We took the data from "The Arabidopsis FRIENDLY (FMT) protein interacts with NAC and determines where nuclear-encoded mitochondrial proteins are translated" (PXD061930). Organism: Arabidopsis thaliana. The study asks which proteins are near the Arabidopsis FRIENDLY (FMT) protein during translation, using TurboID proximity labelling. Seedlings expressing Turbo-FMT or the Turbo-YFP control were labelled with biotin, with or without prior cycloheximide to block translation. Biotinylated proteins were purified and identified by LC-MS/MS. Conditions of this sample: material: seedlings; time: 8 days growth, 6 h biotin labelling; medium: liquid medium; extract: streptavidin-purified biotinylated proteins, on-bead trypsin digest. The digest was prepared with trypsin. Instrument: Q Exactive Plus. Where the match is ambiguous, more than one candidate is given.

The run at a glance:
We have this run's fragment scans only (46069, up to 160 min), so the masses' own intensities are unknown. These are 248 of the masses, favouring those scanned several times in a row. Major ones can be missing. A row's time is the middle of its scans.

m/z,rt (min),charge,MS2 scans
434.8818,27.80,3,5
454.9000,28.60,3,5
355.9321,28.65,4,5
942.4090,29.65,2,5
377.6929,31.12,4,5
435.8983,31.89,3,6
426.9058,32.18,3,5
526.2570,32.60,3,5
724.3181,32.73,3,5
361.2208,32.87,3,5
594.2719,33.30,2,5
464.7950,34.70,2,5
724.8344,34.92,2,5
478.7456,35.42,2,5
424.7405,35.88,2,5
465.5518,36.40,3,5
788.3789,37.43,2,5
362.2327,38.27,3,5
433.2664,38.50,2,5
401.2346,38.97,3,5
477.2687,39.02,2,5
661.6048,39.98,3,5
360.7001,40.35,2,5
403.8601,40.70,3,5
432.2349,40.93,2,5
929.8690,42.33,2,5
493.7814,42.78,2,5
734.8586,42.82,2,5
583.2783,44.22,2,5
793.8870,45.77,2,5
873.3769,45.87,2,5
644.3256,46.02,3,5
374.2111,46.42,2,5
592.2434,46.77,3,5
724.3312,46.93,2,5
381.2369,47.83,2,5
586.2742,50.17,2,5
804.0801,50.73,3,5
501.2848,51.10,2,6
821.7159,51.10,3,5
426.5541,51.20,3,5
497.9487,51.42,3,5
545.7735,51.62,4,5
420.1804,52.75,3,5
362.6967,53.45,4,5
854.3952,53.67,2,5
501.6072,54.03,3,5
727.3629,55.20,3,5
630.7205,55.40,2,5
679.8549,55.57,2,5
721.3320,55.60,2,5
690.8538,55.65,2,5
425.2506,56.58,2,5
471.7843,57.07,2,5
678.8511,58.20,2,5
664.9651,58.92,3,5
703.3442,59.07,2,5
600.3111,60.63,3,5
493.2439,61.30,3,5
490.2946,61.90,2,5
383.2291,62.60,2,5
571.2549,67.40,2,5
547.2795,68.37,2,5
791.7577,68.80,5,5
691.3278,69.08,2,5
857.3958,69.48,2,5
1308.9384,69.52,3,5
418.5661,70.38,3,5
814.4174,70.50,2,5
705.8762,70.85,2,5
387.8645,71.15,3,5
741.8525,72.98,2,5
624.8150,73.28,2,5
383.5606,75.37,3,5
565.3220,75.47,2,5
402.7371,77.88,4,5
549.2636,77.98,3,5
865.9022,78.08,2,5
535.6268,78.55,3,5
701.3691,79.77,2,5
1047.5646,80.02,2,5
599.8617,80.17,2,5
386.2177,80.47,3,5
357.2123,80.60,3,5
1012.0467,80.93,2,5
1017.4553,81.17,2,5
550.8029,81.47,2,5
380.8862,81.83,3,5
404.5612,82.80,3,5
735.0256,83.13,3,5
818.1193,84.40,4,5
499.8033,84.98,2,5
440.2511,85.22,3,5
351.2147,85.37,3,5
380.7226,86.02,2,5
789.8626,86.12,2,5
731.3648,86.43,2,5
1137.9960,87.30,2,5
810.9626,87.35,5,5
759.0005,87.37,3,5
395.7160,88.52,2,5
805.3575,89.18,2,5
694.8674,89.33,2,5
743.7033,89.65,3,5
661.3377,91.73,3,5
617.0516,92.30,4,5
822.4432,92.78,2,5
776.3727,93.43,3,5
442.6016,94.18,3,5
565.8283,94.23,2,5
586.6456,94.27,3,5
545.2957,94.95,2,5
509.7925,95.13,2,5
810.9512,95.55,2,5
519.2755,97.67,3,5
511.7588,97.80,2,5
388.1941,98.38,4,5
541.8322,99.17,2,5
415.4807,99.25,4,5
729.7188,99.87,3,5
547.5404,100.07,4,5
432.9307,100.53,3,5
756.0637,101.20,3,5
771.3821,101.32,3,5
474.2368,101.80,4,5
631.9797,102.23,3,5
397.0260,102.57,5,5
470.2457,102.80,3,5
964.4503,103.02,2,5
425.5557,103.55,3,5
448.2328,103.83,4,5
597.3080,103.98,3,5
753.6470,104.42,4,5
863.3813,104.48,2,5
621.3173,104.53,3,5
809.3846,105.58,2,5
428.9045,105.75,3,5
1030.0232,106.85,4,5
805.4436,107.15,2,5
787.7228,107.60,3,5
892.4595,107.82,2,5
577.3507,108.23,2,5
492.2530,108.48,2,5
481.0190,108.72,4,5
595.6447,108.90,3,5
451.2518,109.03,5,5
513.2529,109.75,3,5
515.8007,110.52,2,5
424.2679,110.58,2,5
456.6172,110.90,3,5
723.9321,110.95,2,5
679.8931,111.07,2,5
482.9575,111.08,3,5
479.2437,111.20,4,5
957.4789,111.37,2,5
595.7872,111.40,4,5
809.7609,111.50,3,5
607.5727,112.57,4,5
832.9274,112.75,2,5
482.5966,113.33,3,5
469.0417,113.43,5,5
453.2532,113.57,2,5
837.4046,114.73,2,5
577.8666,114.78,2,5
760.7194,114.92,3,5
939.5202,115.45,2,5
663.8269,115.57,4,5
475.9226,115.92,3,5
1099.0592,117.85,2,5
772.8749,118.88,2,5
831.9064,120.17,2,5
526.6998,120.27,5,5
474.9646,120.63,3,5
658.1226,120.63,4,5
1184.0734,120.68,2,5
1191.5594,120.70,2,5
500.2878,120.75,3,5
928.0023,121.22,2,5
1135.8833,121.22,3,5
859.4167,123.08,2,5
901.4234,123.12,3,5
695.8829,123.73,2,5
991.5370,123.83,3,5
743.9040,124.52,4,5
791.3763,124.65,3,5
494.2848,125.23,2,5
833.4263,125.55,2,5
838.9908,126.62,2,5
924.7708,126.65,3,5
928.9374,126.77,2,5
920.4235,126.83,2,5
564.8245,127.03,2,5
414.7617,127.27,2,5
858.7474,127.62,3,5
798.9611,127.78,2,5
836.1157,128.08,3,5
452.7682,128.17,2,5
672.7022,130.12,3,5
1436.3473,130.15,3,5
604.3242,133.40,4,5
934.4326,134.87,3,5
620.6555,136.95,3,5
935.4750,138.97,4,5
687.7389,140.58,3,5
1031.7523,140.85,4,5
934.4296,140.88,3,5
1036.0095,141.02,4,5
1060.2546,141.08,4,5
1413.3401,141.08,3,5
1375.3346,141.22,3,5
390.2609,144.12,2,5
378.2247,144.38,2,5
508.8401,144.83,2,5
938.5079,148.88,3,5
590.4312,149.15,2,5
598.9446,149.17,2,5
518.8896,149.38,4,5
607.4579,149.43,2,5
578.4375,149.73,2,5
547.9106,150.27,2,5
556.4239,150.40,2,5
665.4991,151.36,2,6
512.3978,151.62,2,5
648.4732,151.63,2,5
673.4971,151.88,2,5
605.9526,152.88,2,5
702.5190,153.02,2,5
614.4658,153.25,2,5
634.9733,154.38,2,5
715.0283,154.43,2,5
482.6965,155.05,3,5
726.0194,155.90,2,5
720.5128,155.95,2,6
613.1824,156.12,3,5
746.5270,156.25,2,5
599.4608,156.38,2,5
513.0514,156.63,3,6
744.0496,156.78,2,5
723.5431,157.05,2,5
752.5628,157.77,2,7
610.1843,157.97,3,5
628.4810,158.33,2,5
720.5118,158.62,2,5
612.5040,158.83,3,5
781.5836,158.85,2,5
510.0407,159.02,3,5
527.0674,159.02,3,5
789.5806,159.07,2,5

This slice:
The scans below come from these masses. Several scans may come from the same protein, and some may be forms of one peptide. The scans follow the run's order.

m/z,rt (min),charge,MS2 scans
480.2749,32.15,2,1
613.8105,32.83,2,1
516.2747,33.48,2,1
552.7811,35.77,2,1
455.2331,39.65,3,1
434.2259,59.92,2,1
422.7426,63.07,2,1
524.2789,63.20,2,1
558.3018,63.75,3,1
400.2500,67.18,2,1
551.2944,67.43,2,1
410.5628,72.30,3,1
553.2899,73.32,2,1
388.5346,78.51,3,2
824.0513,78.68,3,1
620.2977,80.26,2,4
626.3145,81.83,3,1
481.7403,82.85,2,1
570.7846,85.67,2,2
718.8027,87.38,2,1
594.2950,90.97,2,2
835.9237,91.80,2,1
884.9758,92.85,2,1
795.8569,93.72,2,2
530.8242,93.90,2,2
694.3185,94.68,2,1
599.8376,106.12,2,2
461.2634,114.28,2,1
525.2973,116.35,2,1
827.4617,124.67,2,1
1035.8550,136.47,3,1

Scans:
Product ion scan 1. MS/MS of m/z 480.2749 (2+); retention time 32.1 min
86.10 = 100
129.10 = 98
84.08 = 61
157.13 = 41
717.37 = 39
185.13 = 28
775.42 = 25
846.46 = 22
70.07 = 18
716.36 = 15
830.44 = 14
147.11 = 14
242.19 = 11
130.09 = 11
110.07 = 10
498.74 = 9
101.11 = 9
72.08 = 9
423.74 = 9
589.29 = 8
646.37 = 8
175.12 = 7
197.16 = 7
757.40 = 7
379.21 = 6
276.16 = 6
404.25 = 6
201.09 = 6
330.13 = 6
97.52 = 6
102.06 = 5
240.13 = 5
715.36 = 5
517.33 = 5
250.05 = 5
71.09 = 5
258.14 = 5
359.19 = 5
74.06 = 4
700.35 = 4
Peak identities: 147.11 (y1 +K), 276.16 (y2 +E), 404.25 (y3 +K), 517.33 (y4 +L), 646.37 (y5 +E), 775.42 (y6 +E), 846.46 (y7 +A), 423.74 (y7++), 185.13 (b2 +LA), 129.10 (y1-H2O), 130.09 (y1-NH3), 258.14 (y2-H2O), 757.40 (y6-H2O), 379.21 (y6-H2O++), 157.13 (a2), 201.09 (internal-AE), 242.19 (internal-LK), 330.13 (internal-AEE), 84.08 (imm(K-NH3)), 86.10 (imm(L/I)), 101.11 (imm(K)), 102.06 (imm(E))
Top candidate: LAEELKEK
Match probability: 99%
From: WIT1/2 N-terminal helical bundle domain-containing protein (AXX17_At2g28560, A0A178VW20)

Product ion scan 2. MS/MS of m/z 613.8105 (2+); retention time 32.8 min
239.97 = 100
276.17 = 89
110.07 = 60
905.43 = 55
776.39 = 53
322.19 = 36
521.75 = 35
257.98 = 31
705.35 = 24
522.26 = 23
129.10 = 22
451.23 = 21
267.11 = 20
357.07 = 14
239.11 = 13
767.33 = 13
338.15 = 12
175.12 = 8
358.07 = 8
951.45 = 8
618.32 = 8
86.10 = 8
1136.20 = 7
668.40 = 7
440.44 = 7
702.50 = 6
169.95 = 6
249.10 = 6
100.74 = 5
Peak identities: 175.12 (y1 +R), 276.17 (y2 +T), 618.32 (y6), 705.35 (y7 +S), 776.39 (y8 +A), 905.43 (y9 +E), 521.75 (y10++ +H), 322.19 (b3 +LAH), 451.23 (b4 +E), 951.45 (b10), 239.11 (internal-HE-CO), 249.10 (internal-HE-H2O), 267.11 (internal-HE), 338.15 (internal-AHE), 86.10 (imm(L/I)), 110.07 (imm(H))
Top candidate: LAHEASGVADTR
Match probability: 99%
From: WIT1/2 N-terminal helical bundle domain-containing protein (AXX17_At2g28560, A0A178VW20)

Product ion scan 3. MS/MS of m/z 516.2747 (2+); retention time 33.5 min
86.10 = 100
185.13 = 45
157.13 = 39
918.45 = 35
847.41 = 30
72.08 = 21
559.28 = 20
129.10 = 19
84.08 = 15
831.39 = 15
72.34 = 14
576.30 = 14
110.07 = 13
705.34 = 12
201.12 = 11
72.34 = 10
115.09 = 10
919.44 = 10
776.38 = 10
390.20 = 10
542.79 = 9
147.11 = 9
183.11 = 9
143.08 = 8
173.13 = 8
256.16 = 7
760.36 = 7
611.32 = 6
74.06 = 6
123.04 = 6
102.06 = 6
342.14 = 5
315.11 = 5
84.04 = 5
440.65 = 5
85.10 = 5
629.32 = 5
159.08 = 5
Peak identities: 147.11 (y1 +K), 390.20 (y3 +NE), 576.30 (y5 +SV), 705.34 (y6 +E), 776.38 (y7 +A), 847.41 (y8 +A), 918.45 (y9 +A), 185.13 (b2 +LA), 256.16 (b3 +A), 129.10 (y1-H2O), 157.13 (a2), 115.09 (internal-AA-CO), 143.08 (internal-AA), 72.08 (imm(V)), 84.04 (imm(E-H2O)), 84.08 (imm(K-NH3)), 86.10 (imm(L/I)), 102.06 (imm(E))
Top candidate: LAAAESVNEK
Match probability: 99%
From: WIT1/2 N-terminal helical bundle domain-containing protein (AXX17_At2g28560, A0A178VW20)

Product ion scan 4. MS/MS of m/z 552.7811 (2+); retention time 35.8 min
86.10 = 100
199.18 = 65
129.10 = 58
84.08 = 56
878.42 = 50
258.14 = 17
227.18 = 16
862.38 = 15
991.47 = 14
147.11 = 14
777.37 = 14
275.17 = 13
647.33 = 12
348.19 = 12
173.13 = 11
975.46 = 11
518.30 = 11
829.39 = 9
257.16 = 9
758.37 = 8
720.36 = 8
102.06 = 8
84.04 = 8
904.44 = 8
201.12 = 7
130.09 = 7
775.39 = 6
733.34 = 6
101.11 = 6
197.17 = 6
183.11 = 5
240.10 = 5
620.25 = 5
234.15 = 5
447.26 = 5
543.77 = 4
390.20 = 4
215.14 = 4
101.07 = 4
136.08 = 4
Peak identities: 147.11 (y1 +K), 234.15 (y2 +S), 348.19 (y3 +N), 518.30 (y5 +GI), 647.33 (y6 +E), 775.39 (y7 +Q), 904.44 (y8 +E), 991.47 (y9 +S), 201.12 (b2 +LS), 129.10 (y1-H2O), 130.09 (y1-NH3), 758.37 (y7-NH3), 183.11 (b2-H2O), 173.13 (a2), 543.77 (precursor-H2O++), 84.04 (imm(E-H2O)), 84.08 (imm(K-NH3)), 86.10 (imm(L/I)), 101.07 (imm(Q)), 101.11 (imm(K)), 102.06 (imm(E))
Top candidate: LSEQEGINSK
Match probability: 99%
From: WIT1/2 N-terminal helical bundle domain-containing protein (AXX17_At2g28560, A0A178VW20)
Probable second peptide in the scan: KLEIDDDQK/2 at m/z 552.28, with 275.17 (y2), 390.20 (y3), 620.25 (y5), 733.34 (y6), 829.39 (b7), 862.38 (y7), 975.46 (y8)

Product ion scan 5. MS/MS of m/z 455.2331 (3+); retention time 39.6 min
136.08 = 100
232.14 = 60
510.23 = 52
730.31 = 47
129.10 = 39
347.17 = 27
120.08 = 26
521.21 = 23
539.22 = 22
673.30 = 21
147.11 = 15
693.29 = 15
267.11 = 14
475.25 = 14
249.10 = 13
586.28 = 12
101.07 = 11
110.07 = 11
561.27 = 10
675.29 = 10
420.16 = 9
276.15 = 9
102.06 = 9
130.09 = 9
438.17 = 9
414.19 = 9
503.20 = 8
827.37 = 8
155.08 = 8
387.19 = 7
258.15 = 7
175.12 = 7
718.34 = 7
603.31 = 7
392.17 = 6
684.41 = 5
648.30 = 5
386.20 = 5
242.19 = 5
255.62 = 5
Peak identities: 147.11 (y1 +K), 276.15 (y2 +E), 475.25 (y4 +AQ), 603.31 (y5 +Q), 718.34 (y6 +D), 242.19 (b2 +LK), 129.10 (y1-H2O), 130.09 (y1-NH3), 258.15 (y2-H2O), 386.20 (y3-H2O), 387.19 (y3-NH3), 586.28 (y5-NH3), 101.07 (imm(Q)), 102.06 (imm(E)), 120.08 (imm(F))
Top candidate: LKQEFDQAQEK
Match probability: 99%
From: WIT1/2 N-terminal helical bundle domain-containing protein (AXX17_At2g28560, A0A178VW20)
Probable second peptide in the scan: EHGNTPGYYDGR/3 at m/z 455.87, with 175.12 (y1), 232.14 (y2), 267.11 (b2), 347.17 (y3), 438.17 (b4), 510.23 (y4), 539.22 (b5), 673.30 (y5), 693.29 (b7), 730.31 (y6), 827.37 (y7)

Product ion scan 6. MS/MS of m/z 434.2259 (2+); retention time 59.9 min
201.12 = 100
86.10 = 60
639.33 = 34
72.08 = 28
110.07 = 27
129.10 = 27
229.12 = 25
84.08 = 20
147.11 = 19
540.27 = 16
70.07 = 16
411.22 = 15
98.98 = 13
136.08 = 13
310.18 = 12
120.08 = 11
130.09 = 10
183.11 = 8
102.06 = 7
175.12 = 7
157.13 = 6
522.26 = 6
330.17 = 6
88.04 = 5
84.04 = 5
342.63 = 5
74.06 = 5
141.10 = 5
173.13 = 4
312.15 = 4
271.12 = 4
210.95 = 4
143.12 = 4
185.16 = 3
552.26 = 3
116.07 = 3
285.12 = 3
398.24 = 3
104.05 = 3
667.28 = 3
Peak identities: 147.11 (y1 +K), 310.18 (y2 +Y), 411.22 (y3 +T), 540.27 (y4 +E), 639.33 (y5 +V), 229.12 (b2 +DL), 129.10 (y1-H2O), 130.09 (y1-NH3), 522.26 (y4-H2O), 88.04 (a1), 201.12 (a2), 312.15 (internal-VET-H2O), 330.17 (internal-VET), 72.08 (imm(V)), 74.06 (imm(T)), 84.04 (imm(E-H2O)), 84.08 (imm(K-NH3)), 86.10 (imm(L/I)), 102.06 (imm(E)), 136.08 (imm(Y))
Top candidate: DLVETYK
Match probability: 95%
From: Dual specificity protein kinase YAK1 homolog (YAK1, Q8RWH3)

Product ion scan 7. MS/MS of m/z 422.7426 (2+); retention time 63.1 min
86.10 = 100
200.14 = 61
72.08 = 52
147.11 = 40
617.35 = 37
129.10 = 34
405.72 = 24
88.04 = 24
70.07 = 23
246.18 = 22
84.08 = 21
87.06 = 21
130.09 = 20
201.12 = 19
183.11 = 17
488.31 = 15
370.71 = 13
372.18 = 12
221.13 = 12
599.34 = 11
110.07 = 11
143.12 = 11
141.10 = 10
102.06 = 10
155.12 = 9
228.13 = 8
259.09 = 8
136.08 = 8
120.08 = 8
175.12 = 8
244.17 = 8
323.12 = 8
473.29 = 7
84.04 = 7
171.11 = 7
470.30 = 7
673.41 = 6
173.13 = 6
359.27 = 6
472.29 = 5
Peak identities: 147.11 (y1 +K), 246.18 (y2 +V), 359.27 (y3 +I), 488.31 (y4 +E), 617.35 (y5 +E), 228.13 (b2 +NL), 129.10 (y1-H2O), 130.09 (y1-NH3), 470.30 (y4-H2O), 599.34 (y5-H2O), 87.06 (a1), 200.14 (a2), 259.09 (internal-EE), 372.18 (internal-LEE), 72.08 (imm(V)), 84.04 (imm(E-H2O)), 84.08 (imm(K-NH3)), 86.10 (imm(L/I)), 102.06 (imm(E))
Top candidate: NLEEIVK
Match probability: 99%
From: Dual specificity protein kinase YAK1 homolog (YAK1, Q8RWH3)

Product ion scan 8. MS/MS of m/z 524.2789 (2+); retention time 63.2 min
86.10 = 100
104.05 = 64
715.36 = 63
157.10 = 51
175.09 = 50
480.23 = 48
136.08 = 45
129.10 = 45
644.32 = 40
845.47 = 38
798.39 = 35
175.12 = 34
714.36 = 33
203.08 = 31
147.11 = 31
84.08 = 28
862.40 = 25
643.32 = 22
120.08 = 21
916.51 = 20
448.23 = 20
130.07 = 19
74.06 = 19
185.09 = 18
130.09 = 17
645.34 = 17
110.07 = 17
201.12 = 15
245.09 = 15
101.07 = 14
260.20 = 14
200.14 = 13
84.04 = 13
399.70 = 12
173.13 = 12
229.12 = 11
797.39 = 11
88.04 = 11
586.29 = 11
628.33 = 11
Peak identities: 147.11 (y1 +K), 260.20 (y2 +I), 845.47 (y7), 916.51 (y8 +A), 203.08 (b2 +MA), 129.10 (y1-H2O), 130.09 (y1-NH3), 628.33 (y5-NH3), 175.09 (a2), 84.04 (imm(E-H2O)), 84.08 (imm(K-NH3)), 86.10 (imm(L/I)), 101.07 (imm(Q)), 104.05 (imm(M))
Top candidate: MASLQQEIK
Match probability: 99%
From: WIT1/2 N-terminal helical bundle domain-containing protein (AXX17_At2g28560, A0A178VW20)

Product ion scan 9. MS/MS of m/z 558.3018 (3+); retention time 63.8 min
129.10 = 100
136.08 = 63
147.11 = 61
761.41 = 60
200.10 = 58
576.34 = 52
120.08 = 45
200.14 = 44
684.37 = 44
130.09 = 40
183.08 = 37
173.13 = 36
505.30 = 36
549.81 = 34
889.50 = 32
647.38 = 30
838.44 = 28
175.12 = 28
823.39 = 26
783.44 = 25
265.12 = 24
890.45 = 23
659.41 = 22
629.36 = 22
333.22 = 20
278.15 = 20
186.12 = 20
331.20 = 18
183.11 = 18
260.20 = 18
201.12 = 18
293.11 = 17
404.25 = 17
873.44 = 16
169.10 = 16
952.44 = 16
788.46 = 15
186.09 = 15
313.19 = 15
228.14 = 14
Peak identities: 147.11 (y1 +K), 333.22 (y3 +SV), 404.25 (y4 +A), 505.30 (y5 +T), 576.34 (y6 +A), 647.38 (y7 +A), 761.41 (y8 +N), 890.45 (y9 +E), 200.10 (b2 +AQ), 313.19 (b3 +L), 684.37 (b6 +KEN), 783.44 (b7 +V), 129.10 (y1-H2O), 130.09 (y1-NH3), 629.36 (y7-H2O), 873.44 (y9-NH3), 183.08 (b2-NH3), 186.09 (internal-NA)
Top candidate: AQLKENVENAATASVK
Match probability: 99%
From: WIT1/2 N-terminal helical bundle domain-containing protein (AXX17_At2g28560, A0A178VW20)

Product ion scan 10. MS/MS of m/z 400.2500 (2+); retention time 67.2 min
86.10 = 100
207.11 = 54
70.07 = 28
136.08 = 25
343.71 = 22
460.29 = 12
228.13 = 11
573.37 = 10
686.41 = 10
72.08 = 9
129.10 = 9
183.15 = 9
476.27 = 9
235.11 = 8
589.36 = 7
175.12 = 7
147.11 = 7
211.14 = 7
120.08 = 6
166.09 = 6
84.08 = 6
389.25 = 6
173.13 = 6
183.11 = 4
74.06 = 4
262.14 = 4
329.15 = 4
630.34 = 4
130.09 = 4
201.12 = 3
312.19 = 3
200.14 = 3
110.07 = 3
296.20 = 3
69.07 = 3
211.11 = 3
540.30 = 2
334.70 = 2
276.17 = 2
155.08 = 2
Peak identities: 147.11 (y1 +K), 262.14 (y2 +D), 476.27 (y4 +TL), 589.36 (y5 +L), 686.41 (y6 +P), 343.71 (y6++), 211.14 (b2 +IP), 129.10 (y1-H2O), 130.09 (y1-NH3), 334.70 (y6-H2O++), 183.15 (a2), 312.19 (internal-PLT), 540.30 (internal-PLTLD), 70.07 (imm(P)), 74.06 (imm(T)), 84.08 (imm(K-NH3)), 86.10 (imm(L/I))
Top candidate: IPLTLDK
Match probability: 99%
From: Phosphoglucan phosphatase DSP4, chloroplastic (DSP4, Q9FEB5)

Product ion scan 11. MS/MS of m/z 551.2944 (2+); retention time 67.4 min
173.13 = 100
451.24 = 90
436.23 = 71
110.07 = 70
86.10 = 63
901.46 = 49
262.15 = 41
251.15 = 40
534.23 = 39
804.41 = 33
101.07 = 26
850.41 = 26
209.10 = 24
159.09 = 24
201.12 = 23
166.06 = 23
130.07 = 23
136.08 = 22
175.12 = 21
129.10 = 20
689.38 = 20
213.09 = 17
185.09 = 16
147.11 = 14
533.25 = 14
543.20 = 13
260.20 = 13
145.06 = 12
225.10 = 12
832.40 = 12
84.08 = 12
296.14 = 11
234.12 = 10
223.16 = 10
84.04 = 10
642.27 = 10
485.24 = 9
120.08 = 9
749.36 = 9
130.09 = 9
Peak identities: 147.11 (y1 +K), 260.20 (y2 +L), 689.38 (y6), 804.41 (y7 +D), 901.46 (y8 +P), 451.24 (y8++), 201.12 (b2 +SL), 129.10 (y1-H2O), 130.09 (y1-NH3), 173.13 (a2), 543.20 (internal-PDSNE), 642.27 (internal-PDSNEV), 84.04 (imm(E-H2O)), 84.08 (imm(K-NH3)), 86.10 (imm(L/I))
Top candidate: SLPDSNEVLK
Match probability: 99%
From: Beta-adaptin-like protein B (BETAB-AD, Q9SUS3)

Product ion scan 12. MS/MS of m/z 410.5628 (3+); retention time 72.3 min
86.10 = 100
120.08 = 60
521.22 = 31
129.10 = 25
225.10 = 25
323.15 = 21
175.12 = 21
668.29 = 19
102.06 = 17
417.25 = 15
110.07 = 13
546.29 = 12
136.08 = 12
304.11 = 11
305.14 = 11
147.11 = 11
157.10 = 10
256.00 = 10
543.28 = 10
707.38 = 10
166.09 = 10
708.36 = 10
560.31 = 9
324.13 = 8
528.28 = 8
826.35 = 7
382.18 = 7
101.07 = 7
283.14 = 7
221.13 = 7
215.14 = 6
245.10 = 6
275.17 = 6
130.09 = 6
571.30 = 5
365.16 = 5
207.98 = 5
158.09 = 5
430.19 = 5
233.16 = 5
Peak identities: 175.12 (y1 +R), 417.25 (y3 +LE), 546.29 (y4 +E), 528.28 (b9++), 158.09 (y1-NH3), 86.10 (imm(L/I)), 102.06 (imm(E))
Top candidate: AKELELELER
Match probability: 90%
From: WIT1/2 N-terminal helical bundle domain-containing protein (AXX17_At2g28560, A0A178VW20)

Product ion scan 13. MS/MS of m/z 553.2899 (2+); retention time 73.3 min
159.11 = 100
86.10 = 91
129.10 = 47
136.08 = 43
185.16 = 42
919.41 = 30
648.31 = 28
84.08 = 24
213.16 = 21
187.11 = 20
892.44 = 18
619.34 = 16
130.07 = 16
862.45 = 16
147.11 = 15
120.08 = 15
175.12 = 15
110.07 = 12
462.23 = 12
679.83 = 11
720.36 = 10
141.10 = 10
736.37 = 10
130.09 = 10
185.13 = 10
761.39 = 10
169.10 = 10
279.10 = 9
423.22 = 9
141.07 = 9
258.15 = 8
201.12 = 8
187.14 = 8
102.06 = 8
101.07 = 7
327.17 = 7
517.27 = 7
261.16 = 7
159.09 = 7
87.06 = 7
Peak identities: 147.11 (y1 +K), 761.39 (y6), 129.10 (y1-H2O), 130.09 (y1-NH3), 258.15 (y2-H2O), 327.17 (b3-H2O), 84.08 (imm(K-NH3)), 102.06 (imm(E))
Top candidate: TDKEVEKEK
Match probability: 70%

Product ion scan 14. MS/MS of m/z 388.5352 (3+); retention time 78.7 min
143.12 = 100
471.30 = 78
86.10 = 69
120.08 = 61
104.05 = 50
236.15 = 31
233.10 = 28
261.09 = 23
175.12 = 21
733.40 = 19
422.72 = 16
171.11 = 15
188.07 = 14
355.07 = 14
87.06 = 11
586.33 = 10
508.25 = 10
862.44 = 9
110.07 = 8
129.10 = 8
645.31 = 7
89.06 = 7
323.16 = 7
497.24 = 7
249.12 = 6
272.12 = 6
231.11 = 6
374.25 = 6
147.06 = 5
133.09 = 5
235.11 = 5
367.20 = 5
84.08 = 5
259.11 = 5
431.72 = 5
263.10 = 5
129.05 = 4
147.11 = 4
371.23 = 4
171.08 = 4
Peak identities: 175.12 (y1 +R), 374.25 (y3 +AK), 471.30 (y4 +P), 236.15 (y4++), 586.33 (y5 +D), 733.40 (y6 +F), 367.20 (y6++), 862.44 (y7 +E), 431.72 (y7++), 497.24 (y8++ +M), 171.11 (b2 +GL), 422.72 (y7-H2O++), 143.12 (a2), 233.10 (internal-ME-CO), 235.11 (internal-FD-CO), 261.09 (internal-ME), 263.10 (internal-FD), 84.08 (imm(K-NH3)), 86.10 (imm(L/I)), 104.05 (imm(M)), 120.08 (imm(F))
Top candidate: GLMEFDPAKR
Match probability: 99%
From: Dual specificity protein kinase YAK1 homolog (YAK1, Q8RWH3)

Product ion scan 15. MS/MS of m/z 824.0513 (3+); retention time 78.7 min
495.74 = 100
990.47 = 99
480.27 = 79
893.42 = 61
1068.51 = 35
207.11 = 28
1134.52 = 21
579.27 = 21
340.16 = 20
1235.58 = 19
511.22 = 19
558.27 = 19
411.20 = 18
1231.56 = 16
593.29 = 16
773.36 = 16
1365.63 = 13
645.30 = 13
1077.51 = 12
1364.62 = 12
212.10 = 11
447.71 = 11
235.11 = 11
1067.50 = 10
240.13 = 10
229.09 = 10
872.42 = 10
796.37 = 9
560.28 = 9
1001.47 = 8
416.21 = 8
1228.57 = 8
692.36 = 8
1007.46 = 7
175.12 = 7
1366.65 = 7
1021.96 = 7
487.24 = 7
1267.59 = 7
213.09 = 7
Peak identities: 175.12 (y1 +R), 480.27 (y4 +PHA), 796.37 (y7 +SND), 893.42 (y8 +P), 990.47 (y9 +P), 495.74 (y9++), 1077.51 (y10 +S), 1134.52 (y11 +G), 1364.62 (y13 +ET), 235.11 (b2 +YA), 645.30 (b6), 1007.46 (b9 +FSQ), 1235.58 (b11 +VE), 207.11 (a2), 212.10 (internal-PN), 213.09 (internal-DP), 340.16 (internal-PNQ), 411.20 (internal-APNQ), 511.22 (internal-PPSND), 558.27 (internal-PNQAF), 1365.63 (y13 iso1)
Top candidate: YAPNQAFSQVETGSPPSNDPHAR
Match probability: 99%
From: Dual specificity protein kinase YAK1 homolog (YAK1, Q8RWH3)

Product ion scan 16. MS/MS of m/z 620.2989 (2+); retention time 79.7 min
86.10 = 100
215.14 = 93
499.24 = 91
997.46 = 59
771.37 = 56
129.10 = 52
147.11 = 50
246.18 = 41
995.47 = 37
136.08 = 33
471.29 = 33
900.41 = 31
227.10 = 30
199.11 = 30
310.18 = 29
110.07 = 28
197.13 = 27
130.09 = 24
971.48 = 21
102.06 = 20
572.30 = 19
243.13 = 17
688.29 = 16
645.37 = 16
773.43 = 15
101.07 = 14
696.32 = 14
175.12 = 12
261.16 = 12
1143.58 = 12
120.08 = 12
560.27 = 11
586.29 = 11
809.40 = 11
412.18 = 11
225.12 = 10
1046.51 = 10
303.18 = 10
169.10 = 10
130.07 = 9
Peak identities: 147.11 (y1 +K), 310.18 (y2 +Y), 586.29 (y4 +FE), 771.37 (y6 +GQ), 900.41 (y7 +E), 997.46 (y8 +P), 499.24 (y8++), 243.13 (b2 +EL), 129.10 (y1-H2O), 130.09 (y1-NH3), 225.12 (b2-H2O), 102.06 (a1), 215.14 (a2), 199.11 (internal-PE-CO), 227.10 (internal-PE), 412.18 (internal-PEGQ), 86.10 (imm(L/I)), 101.07 (imm(Q)), 120.08 (imm(F)), 136.08 (imm(Y))
Top candidate: ELPEGQFEYK
Match probability: 99%
From: Phosphoglucan phosphatase DSP4, chloroplastic (DSP4, Q9FEB5)

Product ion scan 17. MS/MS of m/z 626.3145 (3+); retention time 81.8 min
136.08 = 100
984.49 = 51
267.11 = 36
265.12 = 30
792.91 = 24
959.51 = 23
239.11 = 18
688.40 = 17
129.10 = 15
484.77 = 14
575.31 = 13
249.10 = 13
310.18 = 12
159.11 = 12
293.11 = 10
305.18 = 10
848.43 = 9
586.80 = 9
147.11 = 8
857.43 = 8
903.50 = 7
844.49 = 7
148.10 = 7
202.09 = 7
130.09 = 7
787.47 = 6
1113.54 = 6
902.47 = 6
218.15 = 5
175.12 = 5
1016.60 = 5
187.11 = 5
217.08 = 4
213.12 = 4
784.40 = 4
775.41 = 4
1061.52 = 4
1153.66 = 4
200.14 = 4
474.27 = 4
Peak identities: 147.11 (y1 +K), 218.15 (y2 +A), 305.18 (y3 +S), 1016.60 (y9), 1153.66 (y10 +H), 792.91 (y14++), 857.43 (y15++ +E), 293.11 (b2 +YE), 129.10 (y1-H2O), 130.09 (y1-NH3), 200.14 (y2-H2O), 784.40 (y14-NH3++), 848.43 (y15-H2O++), 265.12 (a2), 217.08 (internal-ES), 239.11 (internal-TH), 136.08 (imm(Y))
Top candidate: YESENTHLKDELLSAK
Match probability: 99%
From: WIT1/2 N-terminal helical bundle domain-containing protein (AXX17_At2g28560, A0A178VW20)

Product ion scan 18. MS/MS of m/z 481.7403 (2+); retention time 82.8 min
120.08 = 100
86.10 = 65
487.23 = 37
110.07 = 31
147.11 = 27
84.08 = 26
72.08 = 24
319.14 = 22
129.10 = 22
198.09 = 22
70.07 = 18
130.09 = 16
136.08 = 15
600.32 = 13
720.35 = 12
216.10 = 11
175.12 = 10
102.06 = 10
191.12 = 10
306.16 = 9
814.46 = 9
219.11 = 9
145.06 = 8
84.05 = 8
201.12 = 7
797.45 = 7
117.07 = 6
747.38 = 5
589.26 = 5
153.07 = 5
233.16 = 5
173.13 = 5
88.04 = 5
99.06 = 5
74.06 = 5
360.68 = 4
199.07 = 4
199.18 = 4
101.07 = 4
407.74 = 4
Peak identities: 319.14 (y2 +HY), 487.23 (y4 +PA), 600.32 (y5 +L), 747.38 (y6 +F), 145.06 (b2 +GS), 216.10 (b3 +A), 198.09 (b3-H2O), 117.07 (a2), 191.12 (internal-AF-CO), 219.11 (internal-AF), 306.16 (internal-PAH), 70.07 (imm(P)), 86.10 (imm(L/I)), 110.07 (imm(H)), 120.08 (imm(F)), 136.08 (imm(Y))
Top candidate: GSAFLPAHY
Match probability: 99%
From: Large ribosomal subunit protein uL16z (RPL10A, Q93VT9)

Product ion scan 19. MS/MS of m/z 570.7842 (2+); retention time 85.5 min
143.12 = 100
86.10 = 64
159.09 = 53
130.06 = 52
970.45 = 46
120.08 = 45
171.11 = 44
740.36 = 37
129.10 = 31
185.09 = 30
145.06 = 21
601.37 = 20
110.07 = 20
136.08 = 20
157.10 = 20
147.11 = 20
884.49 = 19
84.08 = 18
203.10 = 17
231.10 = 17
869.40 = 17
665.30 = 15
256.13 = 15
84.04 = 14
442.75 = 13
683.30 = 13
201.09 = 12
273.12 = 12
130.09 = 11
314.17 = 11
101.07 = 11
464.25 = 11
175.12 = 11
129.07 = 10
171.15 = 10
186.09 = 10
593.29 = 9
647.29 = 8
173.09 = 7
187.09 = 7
Peak identities: 147.11 (y1 +K), 464.25 (y4 +SMV), 593.29 (y5 +E), 740.36 (y6 +F), 869.40 (y7 +E), 970.45 (y8 +T), 171.11 (b2 +AV), 129.10 (y1-H2O), 130.09 (y1-NH3), 143.12 (a2), 84.04 (imm(E-H2O)), 84.08 (imm(K-NH3)), 120.08 (imm(F))
Top candidate: AVTEFESMVK
Match probability: 99%
From: WIT1/2 N-terminal helical bundle domain-containing protein (AXX17_At2g28560, A0A178VW20)

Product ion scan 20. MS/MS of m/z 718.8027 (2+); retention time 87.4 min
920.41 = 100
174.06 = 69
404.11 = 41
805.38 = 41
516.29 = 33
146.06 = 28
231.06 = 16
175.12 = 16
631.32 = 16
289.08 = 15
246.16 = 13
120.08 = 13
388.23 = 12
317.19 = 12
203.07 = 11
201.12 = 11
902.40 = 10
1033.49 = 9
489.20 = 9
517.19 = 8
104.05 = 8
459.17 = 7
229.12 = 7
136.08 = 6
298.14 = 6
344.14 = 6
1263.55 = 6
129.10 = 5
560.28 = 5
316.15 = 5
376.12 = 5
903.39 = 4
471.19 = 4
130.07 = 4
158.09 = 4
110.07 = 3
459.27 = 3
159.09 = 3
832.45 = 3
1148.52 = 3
Peak identities: 175.12 (y1 +R), 246.16 (y2 +A), 317.19 (y3 +A), 388.23 (y4 +A), 459.27 (y5 +A), 516.29 (y6 +G), 631.32 (y7 +D), 805.38 (y9 +SS), 920.41 (y10 +D), 1033.49 (y11 +I), 1148.52 (y12 +D), 1263.55 (y13 +D), 174.06 (b1 +[Acetyl]-M), 289.08 (b2 +D), 404.11 (b3 +D), 517.19 (b4 +I), 158.09 (y1-NH3), 902.40 (y10-H2O), 903.39 (y10-NH3), 146.06 (a1), 376.12 (a3), 489.20 (a4), 201.12 (internal-DI-CO), 203.07 (internal-DS), 229.12 (internal-DI), 231.06 (internal-DD), 298.14 (internal-IDS-H2O), 316.15 (internal-IDS), 344.14 (internal-DDI), 459.17 (internal-DDID), 104.05 (imm(M))
Top candidate: [Acetyl]-MDDIDSSDGAAAAR
Match probability: 99%
From: Dual specificity protein kinase YAK1 homolog (YAK1, Q8RWH3)

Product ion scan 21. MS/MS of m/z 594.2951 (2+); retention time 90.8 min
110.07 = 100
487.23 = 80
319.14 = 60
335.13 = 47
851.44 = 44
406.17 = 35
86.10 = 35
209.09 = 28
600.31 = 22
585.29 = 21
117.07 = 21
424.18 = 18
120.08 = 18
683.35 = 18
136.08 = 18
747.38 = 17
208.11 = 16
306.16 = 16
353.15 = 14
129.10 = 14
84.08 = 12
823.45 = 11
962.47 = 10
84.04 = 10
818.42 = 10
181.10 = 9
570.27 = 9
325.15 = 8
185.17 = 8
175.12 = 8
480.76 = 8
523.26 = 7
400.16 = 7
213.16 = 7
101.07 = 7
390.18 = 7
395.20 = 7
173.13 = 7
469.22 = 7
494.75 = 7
Compared with scan 18, the neutral mass is about 225.11 Da heavier. The peaks in common include that scan's y2, y4, y5 and y6.
Peak identities: 319.14 (y2 +HY), 390.18 (y3 +A), 487.23 (y4 +P), 600.31 (y5 +L), 747.38 (y6 +F), 818.42 (y7 +A), 962.47 (y9 +GS), 469.22 (y4-H2O), 208.11 (b2-H2O), 209.09 (b2-NH3), 353.15 (b4-NH3), 424.18 (b5-NH3), 570.27 (b6-H2O), 683.35 (b7-H2O), 851.44 (b9-H2O), 494.75 (b10-H2O++), 101.07 (a1), 585.29 (precursor-H2O++), 306.16 (internal-PAH), 84.04 (imm(Q-NH3)), 86.10 (imm(L/I)), 110.07 (imm(H)), 120.08 (imm(F)), 136.08 (imm(Y))
Top candidate: QPGSAFLPAHY
Match probability: 99%
From: Large ribosomal subunit protein uL16z (RPL10A, Q93VT9)

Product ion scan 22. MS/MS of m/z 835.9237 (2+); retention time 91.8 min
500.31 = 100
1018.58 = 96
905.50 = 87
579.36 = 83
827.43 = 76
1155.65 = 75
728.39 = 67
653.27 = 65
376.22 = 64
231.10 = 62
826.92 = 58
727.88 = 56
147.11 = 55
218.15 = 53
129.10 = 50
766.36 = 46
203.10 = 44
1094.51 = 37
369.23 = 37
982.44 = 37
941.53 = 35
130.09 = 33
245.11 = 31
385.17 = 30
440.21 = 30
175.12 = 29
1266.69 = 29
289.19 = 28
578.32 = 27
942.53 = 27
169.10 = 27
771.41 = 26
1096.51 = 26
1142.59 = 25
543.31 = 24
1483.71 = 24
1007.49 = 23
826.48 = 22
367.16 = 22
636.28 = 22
Peak identities: 147.11 (y1 +K), 218.15 (y2 +A), 289.19 (y3 +A), 376.22 (y4 +S), 905.50 (y9), 1018.58 (y10 +I), 1155.65 (y11 +H), 578.32 (y11++), 727.88 (y14++ +PAM), 771.41 (y15++ +S), 385.17 (b4), 653.27 (b6 +MH), 766.36 (b7 +I), 982.44 (b9 +TD), 129.10 (y1-H2O), 130.09 (y1-NH3), 367.16 (b4-H2O), 826.92 (precursor-H2O++), 169.10 (internal-PA), 728.39 (y14++ iso1), 827.43 (precursor-H2O++ iso1)
Top candidate: ESPAMHITDLTVSAAK
Match probability: 99%
From: Ribonuclease TUDOR 1 (TSN1, Q8VZG7)

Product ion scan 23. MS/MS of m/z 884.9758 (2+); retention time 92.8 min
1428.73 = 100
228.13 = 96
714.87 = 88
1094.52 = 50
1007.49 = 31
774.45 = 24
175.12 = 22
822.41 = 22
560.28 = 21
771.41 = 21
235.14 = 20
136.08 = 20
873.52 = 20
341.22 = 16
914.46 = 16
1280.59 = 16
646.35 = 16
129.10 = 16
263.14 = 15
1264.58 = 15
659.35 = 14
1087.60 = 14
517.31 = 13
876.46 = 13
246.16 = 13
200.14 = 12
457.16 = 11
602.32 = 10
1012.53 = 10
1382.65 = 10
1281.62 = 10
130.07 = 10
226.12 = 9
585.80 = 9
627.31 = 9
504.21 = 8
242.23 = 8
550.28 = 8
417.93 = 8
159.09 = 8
Peak identities: 175.12 (y1 +R), 517.31 (y4 +TQI), 646.35 (y5 +E), 774.45 (y6 +K), 873.52 (y7 +V), 1087.60 (y9 +DV), 1428.73 (y12 +PED), 714.87 (y12++), 771.41 (y13++ +L), 228.13 (b2 +IN), 341.22 (b3 +L), 550.28 (b5-NH3), 200.14 (a2), 876.46 (precursor-NH3++), 457.16 (internal-PEDD)
Top candidate: INLPEDDVVKETQIR
Match probability: 99%
From: Dual specificity protein kinase YAK1 homolog (YAK1, Q8RWH3)

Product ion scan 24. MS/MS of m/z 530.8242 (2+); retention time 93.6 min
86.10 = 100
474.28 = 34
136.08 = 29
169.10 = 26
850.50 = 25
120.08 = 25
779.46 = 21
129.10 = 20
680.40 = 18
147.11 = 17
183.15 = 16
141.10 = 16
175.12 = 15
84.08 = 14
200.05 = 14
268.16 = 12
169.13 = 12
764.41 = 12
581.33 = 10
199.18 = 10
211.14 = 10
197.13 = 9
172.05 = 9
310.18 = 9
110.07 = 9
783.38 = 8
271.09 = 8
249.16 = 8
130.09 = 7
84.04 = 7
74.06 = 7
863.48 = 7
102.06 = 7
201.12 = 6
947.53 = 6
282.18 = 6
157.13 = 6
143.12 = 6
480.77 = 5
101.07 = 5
Peak identities: 147.11 (y1 +K), 310.18 (y2 +Y), 581.33 (y5 +GTL), 680.40 (y6 +V), 779.46 (y7 +V), 850.50 (y8 +A), 474.28 (y9++ +P), 211.14 (b2 +LP), 282.18 (b3 +A), 129.10 (y1-H2O), 130.09 (y1-NH3), 183.15 (a2), 141.10 (internal-PA-CO), 169.10 (internal-PA), 268.16 (internal-PAV), 74.06 (imm(T)), 84.08 (imm(K-NH3)), 86.10 (imm(L/I)), 136.08 (imm(Y))
Top candidate: LPAVVGTLYK
Match probability: 99%
From: Phosphoglucan phosphatase DSP4, chloroplastic (DSP4, Q9FEB5)

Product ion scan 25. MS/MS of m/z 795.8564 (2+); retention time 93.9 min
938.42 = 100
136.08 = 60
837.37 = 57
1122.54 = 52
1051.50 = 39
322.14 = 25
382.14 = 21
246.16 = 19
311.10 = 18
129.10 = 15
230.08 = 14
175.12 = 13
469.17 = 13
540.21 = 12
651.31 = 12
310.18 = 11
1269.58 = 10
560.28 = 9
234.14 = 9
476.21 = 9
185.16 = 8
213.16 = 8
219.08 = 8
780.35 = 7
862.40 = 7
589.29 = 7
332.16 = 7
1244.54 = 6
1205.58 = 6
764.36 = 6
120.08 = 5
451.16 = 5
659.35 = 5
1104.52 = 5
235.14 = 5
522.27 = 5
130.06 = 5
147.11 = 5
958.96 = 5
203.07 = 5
Peak identities: 175.12 (y1 +R), 246.16 (y2 +A), 522.27 (y4 +FE), 651.31 (y5 +E), 780.35 (y6 +E), 837.37 (y7 +G), 938.42 (y8 +T), 1051.50 (y9 +L), 1122.54 (y10 +A), 1269.58 (y11 +M[Oxidation]), 322.14 (b3 +SAY), 469.17 (b4 +M[Oxidation]), 540.21 (b5 +A), 1104.52 (y10-H2O), 1205.58 (y11-CH4SO), 451.16 (b4-H2O), 476.21 (b5-CH4SO), 589.29 (b6-CH4SO), 219.08 (internal-M[Oxidation]A), 311.10 (internal-YM[Oxidation]), 332.16 (internal-M[Oxidation]AL), 382.14 (internal-AYM[Oxidation]), 120.08 (imm(F)), 136.08 (imm(Y))
Top candidate: SAYM[Oxidation]ALTGEEFEAR
Match probability: 99%
From: Dual specificity protein kinase YAK1 homolog (YAK1, Q8RWH3)

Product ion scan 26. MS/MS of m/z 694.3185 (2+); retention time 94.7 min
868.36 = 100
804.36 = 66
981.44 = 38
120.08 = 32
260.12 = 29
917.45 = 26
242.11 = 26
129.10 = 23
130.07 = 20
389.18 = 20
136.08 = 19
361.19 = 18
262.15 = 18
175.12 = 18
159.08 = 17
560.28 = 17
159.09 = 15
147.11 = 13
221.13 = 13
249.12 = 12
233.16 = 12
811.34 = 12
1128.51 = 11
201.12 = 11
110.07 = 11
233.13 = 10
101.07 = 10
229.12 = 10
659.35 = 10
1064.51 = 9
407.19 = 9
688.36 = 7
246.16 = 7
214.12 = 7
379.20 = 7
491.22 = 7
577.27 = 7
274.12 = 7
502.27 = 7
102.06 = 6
Peak identities: 175.12 (y1 +R), 262.15 (y2 +S), 577.27 (y4 +WE), 811.34 (y6 +SM[Oxidation]), 868.36 (y7 +G), 981.44 (y8 +L), 491.22 (y8++), 1128.51 (y9 +F), 159.08 (b2 +TG), 260.12 (b3 +T), 407.19 (b4 +F), 804.36 (y7-CH4SO), 917.45 (y8-CH4SO), 1064.51 (y9-CH4SO), 242.11 (b3-H2O), 389.18 (b4-H2O), 502.27 (b5-H2O), 221.13 (internal-TF-CO), 249.12 (internal-TF), 102.06 (imm(E)), 120.08 (imm(F)), 159.09 (imm(W))
Top candidate: TGTFLGSM[Oxidation]WESR
Match probability: 99%
From: Ribonuclease TUDOR 1 (TSN1, Q8VZG7)

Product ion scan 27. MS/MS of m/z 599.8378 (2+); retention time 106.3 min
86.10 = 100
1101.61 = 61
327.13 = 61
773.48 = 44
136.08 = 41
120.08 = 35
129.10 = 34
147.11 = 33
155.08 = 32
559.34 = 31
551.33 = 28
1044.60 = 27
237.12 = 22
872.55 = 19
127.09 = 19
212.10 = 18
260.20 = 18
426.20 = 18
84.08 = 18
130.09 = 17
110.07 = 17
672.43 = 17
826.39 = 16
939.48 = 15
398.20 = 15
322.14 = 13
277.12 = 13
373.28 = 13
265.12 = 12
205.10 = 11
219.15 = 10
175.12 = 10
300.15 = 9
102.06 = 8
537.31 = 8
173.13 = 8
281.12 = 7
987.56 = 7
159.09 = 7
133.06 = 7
Peak identities: 147.11 (y1 +K), 260.20 (y2 +L), 373.28 (y3 +L), 559.34 (y5 +GE), 672.43 (y6 +I), 773.48 (y7 +T), 872.55 (y8 +V), 1044.60 (y10 +GD), 1101.61 (y11 +G), 155.08 (b2 +PG), 212.10 (b3 +G), 327.13 (b4 +D), 426.20 (b5 +V), 826.39 (b9), 939.48 (b10 +L), 129.10 (y1-H2O), 130.09 (y1-NH3), 127.09 (a2), 398.20 (a5), 300.15 (internal-IGE), 84.08 (imm(K-NH3)), 86.10 (imm(L/I)), 102.06 (imm(E))
Top candidate: PGGDVTIGELLK
Match probability: 90%
From: Phospholipase D alpha 1 (PLDALPHA1, Q38882)

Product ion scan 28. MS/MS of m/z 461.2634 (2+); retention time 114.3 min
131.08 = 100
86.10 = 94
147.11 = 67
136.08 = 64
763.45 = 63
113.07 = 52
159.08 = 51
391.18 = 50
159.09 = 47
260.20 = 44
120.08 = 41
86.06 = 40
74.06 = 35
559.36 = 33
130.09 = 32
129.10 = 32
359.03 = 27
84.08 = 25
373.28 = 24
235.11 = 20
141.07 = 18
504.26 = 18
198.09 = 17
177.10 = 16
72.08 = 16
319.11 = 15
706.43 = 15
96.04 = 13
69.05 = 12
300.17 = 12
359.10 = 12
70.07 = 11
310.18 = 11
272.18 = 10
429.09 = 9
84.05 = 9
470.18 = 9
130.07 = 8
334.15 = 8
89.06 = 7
Peak identities: 147.11 (y1 +K), 260.20 (y2 +L), 373.28 (y3 +I), 559.36 (y4 +W), 706.43 (y5 +F), 763.45 (y6 +G), 159.08 (b2 +GT), 129.10 (y1-H2O), 130.09 (y1-NH3), 141.07 (b2-H2O), 198.09 (b3-H2O), 131.08 (a2), 272.18 (internal-WI-CO), 300.17 (internal-WI), 334.15 (internal-FW), 391.18 (internal-GFW), 504.26 (internal-GFWI), 74.06 (imm(T)), 84.08 (imm(K-NH3)), 86.10 (imm(L/I)), 120.08 (imm(F)), 159.09 (imm(W))
Top candidate: GTGFWILK
Match probability: 99%
From: Phosphoglucan phosphatase DSP4, chloroplastic (DSP4, Q9FEB5)

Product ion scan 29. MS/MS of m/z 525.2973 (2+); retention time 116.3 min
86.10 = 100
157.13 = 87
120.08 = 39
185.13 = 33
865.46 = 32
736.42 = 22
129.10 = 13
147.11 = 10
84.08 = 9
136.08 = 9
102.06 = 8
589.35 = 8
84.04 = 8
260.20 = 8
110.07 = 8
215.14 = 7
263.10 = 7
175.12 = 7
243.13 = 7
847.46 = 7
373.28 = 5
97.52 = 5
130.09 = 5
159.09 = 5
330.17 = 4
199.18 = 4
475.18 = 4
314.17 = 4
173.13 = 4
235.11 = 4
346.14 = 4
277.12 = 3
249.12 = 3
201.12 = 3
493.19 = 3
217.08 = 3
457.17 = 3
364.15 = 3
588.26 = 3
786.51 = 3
Peak identities: 147.11 (y1 +K), 260.20 (y2 +L), 373.28 (y3 +L), 589.35 (y5 +SE), 736.42 (y6 +F), 865.46 (y7 +E), 185.13 (b2 +AL), 314.17 (b3 +E), 129.10 (y1-H2O), 130.09 (y1-NH3), 847.46 (y7-H2O), 157.13 (a2), 215.14 (internal-LE-CO), 217.08 (internal-SE), 235.11 (internal-FS), 243.13 (internal-LE), 249.12 (internal-EF-CO), 277.12 (internal-EF), 330.17 (internal-SEL), 346.14 (internal-EFS-H2O), 364.15 (internal-EFS), 493.19 (internal-EFSE), 84.04 (imm(E-H2O)), 84.08 (imm(K-NH3)), 86.10 (imm(L/I)), 102.06 (imm(E)), 120.08 (imm(F))
Top candidate: ALEFSELLK
Match probability: 99%
From: WIT1/2 N-terminal helical bundle domain-containing protein (AXX17_At2g28560, A0A178VW20)

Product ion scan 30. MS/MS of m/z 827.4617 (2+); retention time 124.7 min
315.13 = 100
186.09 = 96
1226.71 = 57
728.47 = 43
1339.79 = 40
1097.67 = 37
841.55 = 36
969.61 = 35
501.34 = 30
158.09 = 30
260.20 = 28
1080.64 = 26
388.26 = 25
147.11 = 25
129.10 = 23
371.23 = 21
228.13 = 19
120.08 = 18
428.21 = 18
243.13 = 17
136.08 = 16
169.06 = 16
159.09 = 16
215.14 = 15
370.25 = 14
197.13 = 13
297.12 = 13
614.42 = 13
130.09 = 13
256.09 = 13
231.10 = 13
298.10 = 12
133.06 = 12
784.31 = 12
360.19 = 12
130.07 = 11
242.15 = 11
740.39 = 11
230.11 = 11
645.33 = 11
Peak identities: 147.11 (y1 +K), 260.20 (y2 +L), 388.26 (y3 +Q), 501.34 (y4 +L), 614.42 (y5 +L), 728.47 (y6 +N), 841.55 (y7 +L), 969.61 (y8 +Q), 1097.67 (y9 +Q), 1226.71 (y10 +E), 1339.79 (y11 +L), 186.09 (b2 +NA), 315.13 (b3 +E), 428.21 (b4 +L), 129.10 (y1-H2O), 130.09 (y1-NH3), 370.25 (y3-H2O), 371.23 (y3-NH3), 1080.64 (y9-NH3), 169.06 (b2-NH3), 297.12 (b3-H2O), 298.10 (b3-NH3), 158.09 (a2), 215.14 (internal-EL-CO), 228.13 (internal-LN), 242.15 (internal-QL), 243.13 (internal-EL)
Top candidate: NAELEQQLNLLQLK
Match probability: 99%
From: WIT1/2 N-terminal helical bundle domain-containing protein (AXX17_At2g28560, A0A178VW20)

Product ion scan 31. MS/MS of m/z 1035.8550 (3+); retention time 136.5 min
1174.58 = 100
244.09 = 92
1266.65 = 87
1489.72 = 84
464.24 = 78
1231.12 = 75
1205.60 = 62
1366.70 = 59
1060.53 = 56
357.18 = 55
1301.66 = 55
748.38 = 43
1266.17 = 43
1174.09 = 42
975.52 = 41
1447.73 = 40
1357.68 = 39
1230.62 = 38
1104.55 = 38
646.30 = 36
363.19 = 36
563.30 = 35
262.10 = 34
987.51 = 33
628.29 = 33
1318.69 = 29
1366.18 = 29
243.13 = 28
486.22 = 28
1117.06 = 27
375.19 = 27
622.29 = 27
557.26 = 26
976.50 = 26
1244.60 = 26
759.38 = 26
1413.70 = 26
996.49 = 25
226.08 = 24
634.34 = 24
Peak identities: 363.19 (y3 +SEK), 464.24 (y4 +T), 563.30 (y5 +V), 634.34 (y6 +A), 748.38 (y7 +N), 975.52 (y9 +NL), 1104.55 (y10 +E), 1205.60 (y11 +T), 1318.69 (y12 +L), 1447.73 (y13 +E), 1060.53 (y19++), 1117.06 (y20++ +I), 1174.09 (y21++ +N), 1230.62 (y22++ +L), 1301.66 (y24++ +AA), 1366.18 (y25++ +E), 262.10 (b3 +SSS), 375.19 (b4 +L), 646.30 (b7 +EAA), 759.38 (b8 +L), 1357.68 (y25-NH3++), 1413.70 (y26-H2O++), 244.09 (b3-H2O), 357.18 (b4-H2O), 486.22 (b5-H2O), 557.26 (b6-H2O), 628.29 (b7-H2O), 243.13 (internal-LE), 1231.12 (y22++ iso1)
Top candidate: SSSLEAALNIATENEKELTENLNAVTSEK
Match probability: 99%
From: WIT1/2 N-terminal helical bundle domain-containing protein (AXX17_At2g28560, A0A178VW20)

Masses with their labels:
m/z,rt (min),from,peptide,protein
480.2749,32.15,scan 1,LAEELKEK,WIT1/2 N-terminal helical bundle domain-containing protein (A0A178VW20)
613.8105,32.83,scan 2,LAHEASGVADTR,WIT1/2 N-terminal helical bundle domain-containing protein (A0A178VW20)
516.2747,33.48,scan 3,LAAAESVNEK,WIT1/2 N-terminal helical bundle domain-containing protein (A0A178VW20)
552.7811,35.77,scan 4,LSEQEGINSK,WIT1/2 N-terminal helical bundle domain-containing protein (A0A178VW20)
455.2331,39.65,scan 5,LKQEFDQAQEK,WIT1/2 N-terminal helical bundle domain-containing protein (A0A178VW20)
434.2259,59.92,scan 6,DLVETYK,YAK1
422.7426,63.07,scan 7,NLEEIVK,YAK1
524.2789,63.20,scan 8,MASLQQEIK,WIT1/2 N-terminal helical bundle domain-containing protein (A0A178VW20)
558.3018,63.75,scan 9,AQLKENVENAATASVK,WIT1/2 N-terminal helical bundle domain-containing protein (A0A178VW20)
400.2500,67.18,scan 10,IPLTLDK,DSP4
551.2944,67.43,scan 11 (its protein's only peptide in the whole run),SLPDSNEVLK,BETAB-AD (rests on one peptide)
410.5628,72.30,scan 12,AKELELELER,WIT1/2 N-terminal helical bundle domain-containing protein (A0A178VW20)
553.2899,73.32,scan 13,TDKEVEKEK (uncertain),-
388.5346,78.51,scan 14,GLMEFDPAKR,YAK1
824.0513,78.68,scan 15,YAPNQAFSQVETGSPPSNDPHAR,YAK1
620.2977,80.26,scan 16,ELPEGQFEYK,DSP4
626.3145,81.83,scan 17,YESENTHLKDELLSAK,WIT1/2 N-terminal helical bundle domain-containing protein (A0A178VW20)
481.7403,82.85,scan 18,GSAFLPAHY,RPL10A
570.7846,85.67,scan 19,AVTEFESMVK,WIT1/2 N-terminal helical bundle domain-containing protein (A0A178VW20)
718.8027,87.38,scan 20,[Acetyl]-MDDIDSSDGAAAAR,YAK1
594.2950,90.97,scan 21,QPGSAFLPAHY,RPL10A
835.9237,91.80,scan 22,ESPAMHITDLTVSAAK,TSN1
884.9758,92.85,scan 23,INLPEDDVVKETQIR,YAK1
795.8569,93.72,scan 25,SAYM[Oxidation]ALTGEEFEAR,YAK1
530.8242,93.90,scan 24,LPAVVGTLYK,DSP4
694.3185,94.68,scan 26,TGTFLGSM[Oxidation]WESR,TSN1
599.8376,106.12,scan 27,PGGDVTIGELLK,PLDALPHA1
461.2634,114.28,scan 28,GTGFWILK,DSP4
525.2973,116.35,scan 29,ALEFSELLK,WIT1/2 N-terminal helical bundle domain-containing protein (A0A178VW20)
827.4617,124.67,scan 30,NAELEQQLNLLQLK,WIT1/2 N-terminal helical bundle domain-containing protein (A0A178VW20)
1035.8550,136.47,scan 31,SSSLEAALNIATENEKELTENLNAVTSEK,WIT1/2 N-terminal helical bundle domain-containing protein (A0A178VW20)

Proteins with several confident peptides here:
- Scans 1, 2, 3, 4, 5, 8, 9, 12, 17, 19, 29, 30 and 31: 13 peptides of WIT1/2 N-terminal helical bundle domain-containing protein (AXX17_At2g28560, A0A178VW20). These scans cover residues 95-104, 112-127, 235-243, 256-264, 353-370, 510-523, 685-713, 864-884, 961-972, 1146-1161 and 1231-1240 of its 1333 residues.
- Scans 6, 7, 14, 15, 20, 23 and 25: 7 peptides of Dual specificity protein kinase YAK1 homolog (YAK1, Q8RWH3). These scans cover residues 1-14, 62-68, 379-392, 408-414, 420-434, 443-452 and 834-856 of its 956 residues.
- Scans 10, 16, 24 and 28: 4 peptides of Phosphoglucan phosphatase DSP4, chloroplastic (DSP4, Q9FEB5). These scans cover residues 176-185, 282-296 and 298-307 of its 379 residues.
- Scans 18 and 21: 2 peptides of Large ribosomal subunit protein uL16z (RPL10A, Q93VT9). These scans cover residues 210-220 of its 220 residues.
- Scans 22 and 26: 2 peptides of Ribonuclease TUDOR 1 (TSN1, Q8VZG7). These scans cover residues 559-574 and 656-667 of its 991 residues.